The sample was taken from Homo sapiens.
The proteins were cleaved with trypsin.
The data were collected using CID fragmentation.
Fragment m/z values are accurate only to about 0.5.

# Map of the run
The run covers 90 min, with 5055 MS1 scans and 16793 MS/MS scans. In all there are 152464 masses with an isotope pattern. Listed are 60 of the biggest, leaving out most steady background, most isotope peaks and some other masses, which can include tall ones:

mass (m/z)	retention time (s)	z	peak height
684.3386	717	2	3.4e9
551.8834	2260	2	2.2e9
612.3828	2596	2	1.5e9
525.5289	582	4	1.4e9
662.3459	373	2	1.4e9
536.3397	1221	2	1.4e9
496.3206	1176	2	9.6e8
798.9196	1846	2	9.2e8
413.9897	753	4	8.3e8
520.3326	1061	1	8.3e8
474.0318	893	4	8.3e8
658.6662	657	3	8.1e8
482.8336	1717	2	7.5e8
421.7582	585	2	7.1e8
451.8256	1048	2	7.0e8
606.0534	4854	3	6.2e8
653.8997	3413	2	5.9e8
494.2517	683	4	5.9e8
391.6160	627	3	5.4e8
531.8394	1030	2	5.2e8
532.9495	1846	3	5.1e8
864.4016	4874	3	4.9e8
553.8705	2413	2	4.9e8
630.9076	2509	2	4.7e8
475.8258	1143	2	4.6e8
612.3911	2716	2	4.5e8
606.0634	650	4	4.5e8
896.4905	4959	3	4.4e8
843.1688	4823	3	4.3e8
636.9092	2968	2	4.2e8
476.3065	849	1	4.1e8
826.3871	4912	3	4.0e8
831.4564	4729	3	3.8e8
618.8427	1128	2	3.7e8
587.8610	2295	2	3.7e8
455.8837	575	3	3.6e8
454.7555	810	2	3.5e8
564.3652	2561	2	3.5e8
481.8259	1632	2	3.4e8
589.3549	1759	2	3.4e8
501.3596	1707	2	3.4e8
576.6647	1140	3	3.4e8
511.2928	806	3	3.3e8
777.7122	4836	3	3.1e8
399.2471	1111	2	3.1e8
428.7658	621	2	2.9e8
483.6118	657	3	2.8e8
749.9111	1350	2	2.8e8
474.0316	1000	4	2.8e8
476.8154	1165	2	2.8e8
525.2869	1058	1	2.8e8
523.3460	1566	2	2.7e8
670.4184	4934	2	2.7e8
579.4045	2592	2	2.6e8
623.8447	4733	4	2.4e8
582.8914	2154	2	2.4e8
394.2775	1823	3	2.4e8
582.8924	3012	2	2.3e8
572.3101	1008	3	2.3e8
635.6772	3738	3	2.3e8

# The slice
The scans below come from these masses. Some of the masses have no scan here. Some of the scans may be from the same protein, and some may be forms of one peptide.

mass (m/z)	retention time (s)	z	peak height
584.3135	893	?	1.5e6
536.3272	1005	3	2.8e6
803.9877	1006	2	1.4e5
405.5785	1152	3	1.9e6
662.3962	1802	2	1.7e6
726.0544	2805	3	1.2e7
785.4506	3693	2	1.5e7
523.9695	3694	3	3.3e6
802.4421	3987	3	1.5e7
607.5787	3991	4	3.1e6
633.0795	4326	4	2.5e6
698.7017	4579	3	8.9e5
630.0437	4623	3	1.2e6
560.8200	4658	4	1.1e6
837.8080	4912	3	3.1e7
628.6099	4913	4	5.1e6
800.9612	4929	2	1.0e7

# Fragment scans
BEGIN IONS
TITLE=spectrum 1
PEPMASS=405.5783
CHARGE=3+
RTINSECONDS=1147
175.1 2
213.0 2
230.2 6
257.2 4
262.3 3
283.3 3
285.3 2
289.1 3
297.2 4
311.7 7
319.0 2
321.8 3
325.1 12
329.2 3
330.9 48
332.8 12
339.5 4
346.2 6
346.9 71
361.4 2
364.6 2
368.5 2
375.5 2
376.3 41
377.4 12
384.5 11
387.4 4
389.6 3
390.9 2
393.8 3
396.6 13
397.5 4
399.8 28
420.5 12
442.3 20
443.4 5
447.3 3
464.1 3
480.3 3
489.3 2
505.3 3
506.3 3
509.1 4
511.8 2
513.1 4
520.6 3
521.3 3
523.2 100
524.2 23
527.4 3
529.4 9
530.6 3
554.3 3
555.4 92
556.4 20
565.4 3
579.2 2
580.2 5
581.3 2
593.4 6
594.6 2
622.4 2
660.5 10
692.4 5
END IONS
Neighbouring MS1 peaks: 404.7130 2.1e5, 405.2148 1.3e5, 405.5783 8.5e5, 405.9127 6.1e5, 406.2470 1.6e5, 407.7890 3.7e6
Leading candidate: [TMT6plex]-VLIHFSNR [0.99]
Source protein: PH and SEC7 domain-containing protein 3 (PSD3, Q9NYI0)
Ions assigned: 523.2: y4, 555.4: b3, 346.9: b4^2+, 330.9: y5^2+, 376.3: y3, 399.8: precursor-H2O^3+, 524.2: y4 isotope, 556.4: b3 isotope, 442.3: b2, 420.5: b5^2+, 377.4: y3 isotope, 660.5: y5, 692.4: b4, 443.4: b2 isotope, 329.2: b1, 527.4: a3, 289.1: y2, 175.1: y1

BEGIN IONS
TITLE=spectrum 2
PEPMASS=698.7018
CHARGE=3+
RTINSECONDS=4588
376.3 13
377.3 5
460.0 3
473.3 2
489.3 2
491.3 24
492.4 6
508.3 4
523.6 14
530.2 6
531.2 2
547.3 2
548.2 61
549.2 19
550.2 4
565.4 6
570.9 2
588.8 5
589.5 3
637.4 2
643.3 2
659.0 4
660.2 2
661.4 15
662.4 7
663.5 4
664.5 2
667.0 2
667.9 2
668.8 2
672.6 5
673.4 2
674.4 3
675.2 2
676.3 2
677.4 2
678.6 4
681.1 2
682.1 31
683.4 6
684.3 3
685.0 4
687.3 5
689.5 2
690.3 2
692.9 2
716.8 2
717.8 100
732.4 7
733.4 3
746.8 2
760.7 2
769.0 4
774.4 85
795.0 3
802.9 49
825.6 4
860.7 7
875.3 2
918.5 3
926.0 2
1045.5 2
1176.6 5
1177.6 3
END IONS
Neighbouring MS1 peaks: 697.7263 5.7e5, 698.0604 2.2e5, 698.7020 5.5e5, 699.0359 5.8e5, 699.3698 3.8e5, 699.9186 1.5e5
Leading candidate: [TMT6plex]-FMGPPSQAMWALGDK[TMT6plex] [0.99]
Source protein: Acetyl-CoA carboxylase 1 (ACACA, Q13085)
Ions assigned: 717.8: b11^2+, 548.2: y3, 682.1: b10^2+, 491.3: y2, 549.2: y3 isotope, 661.4: y4, 523.6: b8^2+, 376.3: y1, 732.4: y5, 565.4: b3, 492.4: y2 isotope, 1176.6: b9, 588.8: b9^2+, 508.3: b2, 1177.6: b9 isotope, 733.4: y5 isotope, 918.5: y6, 473.3: y2-H2O, 547.3: b3-H2O

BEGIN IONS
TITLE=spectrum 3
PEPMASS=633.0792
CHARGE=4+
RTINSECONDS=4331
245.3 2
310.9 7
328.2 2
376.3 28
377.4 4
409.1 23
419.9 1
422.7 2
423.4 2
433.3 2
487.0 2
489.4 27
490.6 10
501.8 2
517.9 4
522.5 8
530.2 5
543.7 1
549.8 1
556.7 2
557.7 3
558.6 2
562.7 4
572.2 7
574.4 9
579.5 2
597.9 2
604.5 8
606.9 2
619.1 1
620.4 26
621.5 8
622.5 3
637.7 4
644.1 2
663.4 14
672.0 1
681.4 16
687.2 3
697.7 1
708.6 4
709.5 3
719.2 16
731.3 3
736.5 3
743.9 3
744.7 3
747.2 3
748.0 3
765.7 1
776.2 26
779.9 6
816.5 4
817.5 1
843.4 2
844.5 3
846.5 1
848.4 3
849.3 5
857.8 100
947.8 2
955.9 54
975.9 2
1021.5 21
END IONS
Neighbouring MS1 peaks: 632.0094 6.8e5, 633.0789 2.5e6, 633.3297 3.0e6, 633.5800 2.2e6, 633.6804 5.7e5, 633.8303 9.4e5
Leading candidate: no confident match

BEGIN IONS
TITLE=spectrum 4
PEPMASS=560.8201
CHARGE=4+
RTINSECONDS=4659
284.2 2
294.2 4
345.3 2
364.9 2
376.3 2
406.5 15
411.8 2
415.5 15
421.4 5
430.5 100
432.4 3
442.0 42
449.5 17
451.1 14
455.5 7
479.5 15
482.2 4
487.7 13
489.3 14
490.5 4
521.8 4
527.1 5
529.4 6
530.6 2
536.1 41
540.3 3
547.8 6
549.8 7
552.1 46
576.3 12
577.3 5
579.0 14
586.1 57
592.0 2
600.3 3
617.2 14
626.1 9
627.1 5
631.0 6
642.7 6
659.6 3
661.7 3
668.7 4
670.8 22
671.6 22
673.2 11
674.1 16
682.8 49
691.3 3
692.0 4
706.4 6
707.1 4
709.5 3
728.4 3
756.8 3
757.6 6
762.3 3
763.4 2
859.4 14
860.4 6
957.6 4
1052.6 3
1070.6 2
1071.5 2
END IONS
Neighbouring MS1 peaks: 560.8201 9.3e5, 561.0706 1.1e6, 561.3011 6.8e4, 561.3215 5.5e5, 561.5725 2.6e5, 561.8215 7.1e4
Leading candidate: [TMT6plex]-SIVAQTAGIPTLPWSGSGLR [0.99]
Source protein: Acetyl-CoA carboxylase 1 (ACACA, Q13085)
Ions assigned: 430.5: b2 or y8^2+, 586.1: y11^2+, 682.8: b12-H2O^2+, 536.1: b9^2+, 670.8: y13^2+, 479.5: b8^2+, 859.4: y8, 489.3: y5, 576.3: y6, 626.1: b11-H2O^2+, 706.4: y14^2+, 529.4: b3, 860.4: y8 isotope, 577.3: y6 isotope, 957.6: b8, 1052.6: b9-H2O, 762.3: y7, 432.4: y4, 728.4: b5, 600.3: b4, 345.3: y3, 1070.6: b9, 1071.5: b9 isotope

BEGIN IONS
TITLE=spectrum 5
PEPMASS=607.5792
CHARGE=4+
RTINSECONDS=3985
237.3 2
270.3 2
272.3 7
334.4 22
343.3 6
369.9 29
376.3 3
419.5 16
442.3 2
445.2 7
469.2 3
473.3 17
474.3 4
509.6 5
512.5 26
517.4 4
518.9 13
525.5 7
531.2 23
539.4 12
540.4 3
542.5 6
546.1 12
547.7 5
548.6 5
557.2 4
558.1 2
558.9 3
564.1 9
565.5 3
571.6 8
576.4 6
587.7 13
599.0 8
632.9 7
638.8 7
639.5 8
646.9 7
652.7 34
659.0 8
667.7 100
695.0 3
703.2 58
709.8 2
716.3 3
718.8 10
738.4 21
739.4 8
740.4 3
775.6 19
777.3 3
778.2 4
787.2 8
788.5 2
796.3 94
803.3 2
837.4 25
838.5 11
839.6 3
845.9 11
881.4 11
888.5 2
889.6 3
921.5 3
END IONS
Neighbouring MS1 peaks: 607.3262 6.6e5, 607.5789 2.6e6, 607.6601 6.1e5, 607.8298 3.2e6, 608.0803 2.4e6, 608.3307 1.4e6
Leading candidate: none found

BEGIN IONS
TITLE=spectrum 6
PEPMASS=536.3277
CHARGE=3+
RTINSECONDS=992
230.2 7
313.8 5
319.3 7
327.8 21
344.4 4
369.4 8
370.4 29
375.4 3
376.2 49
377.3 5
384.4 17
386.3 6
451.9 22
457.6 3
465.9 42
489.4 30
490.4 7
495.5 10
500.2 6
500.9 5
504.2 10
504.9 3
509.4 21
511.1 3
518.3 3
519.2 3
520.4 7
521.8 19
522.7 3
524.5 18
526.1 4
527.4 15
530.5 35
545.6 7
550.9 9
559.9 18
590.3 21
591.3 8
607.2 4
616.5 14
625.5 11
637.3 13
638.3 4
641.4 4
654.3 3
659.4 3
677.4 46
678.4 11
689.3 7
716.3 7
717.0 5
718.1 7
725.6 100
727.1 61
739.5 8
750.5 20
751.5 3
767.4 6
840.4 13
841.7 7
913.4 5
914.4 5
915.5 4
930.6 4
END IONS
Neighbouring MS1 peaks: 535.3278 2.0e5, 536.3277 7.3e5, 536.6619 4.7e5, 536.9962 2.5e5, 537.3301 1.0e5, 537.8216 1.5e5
Leading candidate: [TMT6plex]-RPGNIYSTLK[TMT6plex] [0.99]
Source protein: Raftlin (RFTN1, Q14699)
Ions assigned: 376.2: y1, 677.4: y4, 465.9: b6^2+, 530.5: precursor-H2O^3+, 489.4: y2, 590.3: y3, 327.8: b4^2+, 509.4: b7^2+, 559.9: b8^2+, 384.4: b5^2+, 616.5: b9^2+, 637.3: b4-NH3, 840.4: y5, 678.4: y4 isotope, 550.9: b8-H2O^2+, 591.3: y3 isotope, 490.4: y2 isotope, 767.4: b5, 386.3: b1, 377.3: y1 isotope, 913.4: b6-NH3, 638.3: b4-NH3 isotope, 930.6: b6, 654.3: b4, 659.4: y4-H2O

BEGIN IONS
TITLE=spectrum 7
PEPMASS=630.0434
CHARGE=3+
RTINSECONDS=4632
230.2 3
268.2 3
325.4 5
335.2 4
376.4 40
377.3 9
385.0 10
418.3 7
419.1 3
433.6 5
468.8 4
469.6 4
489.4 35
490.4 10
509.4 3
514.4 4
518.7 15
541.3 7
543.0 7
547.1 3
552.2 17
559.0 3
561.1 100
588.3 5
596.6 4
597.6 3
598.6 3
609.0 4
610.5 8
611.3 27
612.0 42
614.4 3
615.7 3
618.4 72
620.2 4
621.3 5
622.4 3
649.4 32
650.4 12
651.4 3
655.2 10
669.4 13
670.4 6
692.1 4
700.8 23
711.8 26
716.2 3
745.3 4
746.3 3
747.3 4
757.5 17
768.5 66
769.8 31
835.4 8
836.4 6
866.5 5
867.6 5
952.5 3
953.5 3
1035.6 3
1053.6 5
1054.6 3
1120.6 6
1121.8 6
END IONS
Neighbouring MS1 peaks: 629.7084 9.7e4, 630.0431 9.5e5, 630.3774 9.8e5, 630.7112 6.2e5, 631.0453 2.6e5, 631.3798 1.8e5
Leading candidate: [TMT6plex]-IVVQVPSTWC[Carbamidomethyl]LK[TMT6plex] [0.99]
Source protein: Granule associated Rac and RHOG effector protein 1 (GARRE1, O15063)
Ions assigned: 561.1: y7^2+, 768.5: b5, 376.4: y1, 489.4: y2, 649.4: y3, 611.3: b9-H2O^2+, 700.8: b10^2+, 552.2: y7-NH3^2+ or y7-H2O^2+, 669.4: b4, 650.4: y3 isotope, 490.4: y2 isotope, 385.0: b5^2+, 377.3: y1 isotope, 835.4: y4, 610.5: y8^2+, 541.3: b3, 670.4: b4 isotope, 1120.6: y7, 1053.6: b8, 1054.6: b8 isotope, 952.5: b7, 1035.6: b8-H2O

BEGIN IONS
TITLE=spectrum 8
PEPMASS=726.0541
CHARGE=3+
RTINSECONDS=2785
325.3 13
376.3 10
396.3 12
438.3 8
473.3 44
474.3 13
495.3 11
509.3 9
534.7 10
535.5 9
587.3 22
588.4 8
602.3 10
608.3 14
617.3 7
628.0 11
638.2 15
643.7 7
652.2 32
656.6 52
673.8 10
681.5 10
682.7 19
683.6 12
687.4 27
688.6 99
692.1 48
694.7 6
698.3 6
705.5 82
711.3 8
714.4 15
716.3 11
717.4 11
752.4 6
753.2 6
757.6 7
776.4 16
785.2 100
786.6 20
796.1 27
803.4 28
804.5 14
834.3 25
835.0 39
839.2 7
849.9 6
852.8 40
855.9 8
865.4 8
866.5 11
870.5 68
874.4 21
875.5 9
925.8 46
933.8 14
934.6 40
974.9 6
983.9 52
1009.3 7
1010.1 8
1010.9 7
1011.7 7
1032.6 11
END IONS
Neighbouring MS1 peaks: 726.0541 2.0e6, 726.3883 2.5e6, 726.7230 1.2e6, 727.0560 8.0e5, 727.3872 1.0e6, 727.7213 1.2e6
Leading candidate: IPVQAVWAGWGHASENPK[TMT6plex] [0.99]
Source protein: Acetyl-CoA carboxylase 1 (ACACA, Q13085) (or a close relative)
Ions assigned: 785.2: y12^2+, 688.6: y17^3+, 983.9: y16^2+, 656.6: y10^2+, 692.1: y11^2+, 473.3: y2, 852.8: b16^2+, 652.2: b12^2+, 803.4: y5, 687.4: b13^2+, 834.3: y13^2+, 587.3: y3, 874.4: y6, 804.5: y5 isotope, 608.3: b6, 474.3: y2 isotope, 628.0: y9^2+, 716.3: y4, 534.7: y8^2+, 376.3: y1, 875.5: y6 isotope, 509.3: b5, 865.4: b8, 438.3: b4, 588.4: y3 isotope, 698.3: y4-H2O

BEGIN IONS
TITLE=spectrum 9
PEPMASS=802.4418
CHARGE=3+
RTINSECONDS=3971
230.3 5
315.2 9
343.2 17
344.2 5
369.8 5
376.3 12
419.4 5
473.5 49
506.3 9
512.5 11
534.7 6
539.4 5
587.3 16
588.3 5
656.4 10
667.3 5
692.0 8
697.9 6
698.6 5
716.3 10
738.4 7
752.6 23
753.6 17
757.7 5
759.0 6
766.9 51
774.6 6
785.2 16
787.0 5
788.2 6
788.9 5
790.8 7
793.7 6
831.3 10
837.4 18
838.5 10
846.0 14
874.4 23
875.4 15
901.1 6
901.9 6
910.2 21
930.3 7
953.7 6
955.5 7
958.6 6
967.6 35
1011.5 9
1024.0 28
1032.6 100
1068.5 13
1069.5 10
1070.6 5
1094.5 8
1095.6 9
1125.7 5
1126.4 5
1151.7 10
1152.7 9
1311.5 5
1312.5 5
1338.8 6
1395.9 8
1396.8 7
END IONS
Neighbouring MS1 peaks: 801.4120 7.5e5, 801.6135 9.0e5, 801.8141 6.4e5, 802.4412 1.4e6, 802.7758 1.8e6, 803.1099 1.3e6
Against scan 8, this peptide measures about 229.16 Da heavier. The peaks in common include scan 8's y2, y3, y4, y6, y8^2+, y10^2+, y11^2+ and y12^2+. Shifted by that mass, divided by the ion's charge: scan 8's b4 to 667.3, b5 to 738.4, b6 to 837.4, b8 to 1094.5, b12^2+ to 766.9.
Leading candidate: [TMT6plex]-IPVQAVWAGWGHASENPK[TMT6plex] [0.99]
Source protein: Acetyl-CoA carboxylase 1 (ACACA, Q13085) (or a close relative)
Ions assigned: 766.9: b12^2+, 473.5: y2, 874.4: y6, 910.2: b15^2+, 837.4: b6, 343.2: b1, 785.2: y12^2+, 587.3: y3, 875.4: y6 isotope, 1068.5: y8, 376.3: y1, 512.5: b7^2+, 716.3: y4, 1151.7: b9, 1069.5: y8 isotope, 656.4: y10^2+, 838.5: b6 isotope, 1152.7: b9 isotope, 1011.5: y7, 506.3: y7^2+, 315.2: a1, 1094.5: b8, 692.0: y11^2+, 738.4: b5, 901.1: b15-H2O^2+, 534.7: y8^2+, 697.9: b11^2+, 667.3: b4, 539.4: b3, 1311.5: y10, 588.3: y3 isotope, 1312.5: y10 isotope

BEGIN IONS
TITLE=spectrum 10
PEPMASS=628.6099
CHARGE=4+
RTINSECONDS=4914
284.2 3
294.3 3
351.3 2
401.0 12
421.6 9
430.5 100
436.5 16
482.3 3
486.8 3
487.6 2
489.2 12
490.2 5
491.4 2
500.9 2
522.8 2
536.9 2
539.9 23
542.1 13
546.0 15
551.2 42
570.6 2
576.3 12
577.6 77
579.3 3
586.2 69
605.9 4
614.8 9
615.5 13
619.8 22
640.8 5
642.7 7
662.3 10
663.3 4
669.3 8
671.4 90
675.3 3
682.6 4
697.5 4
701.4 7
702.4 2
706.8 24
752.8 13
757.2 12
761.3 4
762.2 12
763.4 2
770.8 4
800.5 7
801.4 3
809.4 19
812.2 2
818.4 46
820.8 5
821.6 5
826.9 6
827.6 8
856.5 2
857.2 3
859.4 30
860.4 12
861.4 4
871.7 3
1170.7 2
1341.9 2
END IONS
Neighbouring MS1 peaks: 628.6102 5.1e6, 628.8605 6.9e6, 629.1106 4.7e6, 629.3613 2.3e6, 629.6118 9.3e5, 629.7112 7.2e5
Relative to scan 4, this peptide measures about 271.16 Da heavier. Recurring here: that scan's y5, y6, y7, y8, y11^2+ and y14^2+. Moved by the same mass, divided by the ion's charge: that scan's b3 to 800.5 (b6 here), b4 to 871.7 (b7 here), b8^2+ to 614.8 (b11^2+ here), b9 to 1341.9 (b12 here).
Leading candidate: [TMT6plex]-IASSIVAQTAGIPTLPWSGSGLR [0.99]
Source protein: Acetyl-CoA carboxylase 1 (ACACA, Q13085)
Ions assigned: 430.5: y8^2+, 586.2: y11^2+, 818.4: b15-H2O^2+, 551.2: b9^2+, 859.4: y8, 706.8: y14^2+, 436.5: b7^2+, 762.2: y7, 489.2: y5, 860.4: y8 isotope, 576.3: y6, 757.2: y15^2+, 401.0: b6^2+, 614.8: b11^2+, 701.4: b5, 800.5: b6, 826.9: b15^2+, 490.2: y5 isotope, 820.8: y16^2+, 605.9: b11-H2O^2+, 486.8: y9^2+, 871.7: b7, 801.4: b6 isotope, 1341.9: b12, 702.4: b5 isotope, 856.5: y17^2+, 1170.7: y11

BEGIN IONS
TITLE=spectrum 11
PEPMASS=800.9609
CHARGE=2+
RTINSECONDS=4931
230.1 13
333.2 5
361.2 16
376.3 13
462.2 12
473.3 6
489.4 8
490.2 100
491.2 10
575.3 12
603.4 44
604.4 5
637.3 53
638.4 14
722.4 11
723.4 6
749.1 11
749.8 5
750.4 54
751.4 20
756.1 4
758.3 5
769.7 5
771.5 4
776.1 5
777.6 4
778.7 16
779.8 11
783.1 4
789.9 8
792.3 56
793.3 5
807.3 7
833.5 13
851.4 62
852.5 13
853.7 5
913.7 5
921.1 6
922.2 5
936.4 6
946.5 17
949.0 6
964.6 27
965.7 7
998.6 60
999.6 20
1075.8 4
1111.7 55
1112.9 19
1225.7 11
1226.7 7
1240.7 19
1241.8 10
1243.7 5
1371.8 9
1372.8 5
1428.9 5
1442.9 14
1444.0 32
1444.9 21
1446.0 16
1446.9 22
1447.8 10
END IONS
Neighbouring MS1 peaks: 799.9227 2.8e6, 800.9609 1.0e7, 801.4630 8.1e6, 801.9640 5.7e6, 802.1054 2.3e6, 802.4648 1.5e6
Leading candidate: [TMT6plex]-MEIFTLFNK[TMT6plex] [0.99]
Source protein: Raftlin (RFTN1, Q14699)
Ions assigned: 490.2: y2 or b2, 851.4: y5 or b5, 998.6: y6, 792.3: precursor-H2O^2+, 1111.7: y7, 750.4: y4 or b4, 637.3: y3, 603.4: b3, 964.6: b6, 999.6: y6 isotope, 1240.7: y8, 946.5: b6-H2O, 361.2: b1, 638.4: y3 isotope, 833.5: b5-H2O or y5-H2O, 376.3: y1, 462.2: a2, 575.3: a3, 1225.7: b8, 722.4: a4, 1241.8: y8 isotope, 1226.7: b8 isotope, 965.7: b6 isotope, 333.2: a1, 604.4: b3 isotope

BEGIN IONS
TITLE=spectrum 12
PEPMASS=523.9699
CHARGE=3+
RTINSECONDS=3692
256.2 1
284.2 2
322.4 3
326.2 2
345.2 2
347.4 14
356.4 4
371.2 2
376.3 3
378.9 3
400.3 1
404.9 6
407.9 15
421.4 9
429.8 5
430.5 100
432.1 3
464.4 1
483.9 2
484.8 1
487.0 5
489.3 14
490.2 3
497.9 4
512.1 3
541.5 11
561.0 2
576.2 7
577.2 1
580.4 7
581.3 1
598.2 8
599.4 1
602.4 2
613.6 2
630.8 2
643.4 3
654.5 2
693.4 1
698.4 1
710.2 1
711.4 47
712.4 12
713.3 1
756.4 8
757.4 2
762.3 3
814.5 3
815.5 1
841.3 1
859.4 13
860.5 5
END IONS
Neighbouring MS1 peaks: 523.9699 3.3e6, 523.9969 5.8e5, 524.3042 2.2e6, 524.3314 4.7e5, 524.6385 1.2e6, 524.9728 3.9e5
Compared with scan 4, this peptide measures about 670.36 Da lighter. The peaks in common include that scan's y4, y5, y6, y7 and y8.
Leading candidate: [TMT6plex]-GIPTLPWSGSGLR [0.99]
Source protein: Acetyl-CoA carboxylase 1 (ACACA, Q13085)
Ions assigned: 430.5: y8^2+, 711.4: b5, 489.3: y5, 859.4: y8, 712.4: b5 isotope, 541.5: b8^2+, 421.4: y8-H2O^2+, 598.2: b4, 576.2: y6, 580.4: b4-H2O, 404.9: b6^2+, 860.5: y8 isotope, 497.9: b7^2+, 490.2: y5 isotope, 762.3: y7, 432.1: y4, 599.4: b4 isotope, 581.3: b4-H2O isotope, 577.2: y6 isotope

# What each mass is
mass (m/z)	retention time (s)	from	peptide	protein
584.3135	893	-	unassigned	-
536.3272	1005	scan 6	[TMT6plex]-RPGNIYSTLK[TMT6plex]	RFTN1
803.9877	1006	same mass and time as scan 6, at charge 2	[TMT6plex]-RPGNIYSTLK[TMT6plex]	RFTN1
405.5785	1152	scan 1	[TMT6plex]-VLIHFSNR	PSD3
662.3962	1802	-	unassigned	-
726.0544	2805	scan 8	IPVQAVWAGWGHASENPK[TMT6plex]	ACACA (or a close relative)
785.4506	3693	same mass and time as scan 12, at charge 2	[TMT6plex]-GIPTLPWSGSGLR	ACACA
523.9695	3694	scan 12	[TMT6plex]-GIPTLPWSGSGLR	ACACA
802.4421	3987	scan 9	[TMT6plex]-IPVQAVWAGWGHASENPK[TMT6plex]	ACACA (or a close relative)
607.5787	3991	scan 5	unassigned	-
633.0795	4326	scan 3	unassigned	-
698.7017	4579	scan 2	[TMT6plex]-FMGPPSQAMWALGDK[TMT6plex]	ACACA
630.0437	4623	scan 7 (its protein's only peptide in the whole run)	[TMT6plex]-IVVQVPSTWC[Carbamidomethyl]LK[TMT6plex]	GARRE1 (rests on one peptide)
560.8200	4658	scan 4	[TMT6plex]-SIVAQTAGIPTLPWSGSGLR	ACACA
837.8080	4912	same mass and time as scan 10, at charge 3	[TMT6plex]-IASSIVAQTAGIPTLPWSGSGLR	ACACA
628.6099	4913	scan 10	[TMT6plex]-IASSIVAQTAGIPTLPWSGSGLR	ACACA
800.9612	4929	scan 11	[TMT6plex]-MEIFTLFNK[TMT6plex]	RFTN1

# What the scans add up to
- Scans 2, 4, 8, 9, 10 and 12: 5 peptides of Acetyl-CoA carboxylase 1 (ACACA, Q13085). These scans cover residues 200-217 and 229-266 of its 2346 residues. 1 of the peptides could also come from a close relative.
- Scans 6 and 11: 2 peptides of Raftlin (RFTN1, Q14699). These scans cover residues 15-24 and 277-285 of its 578 residues.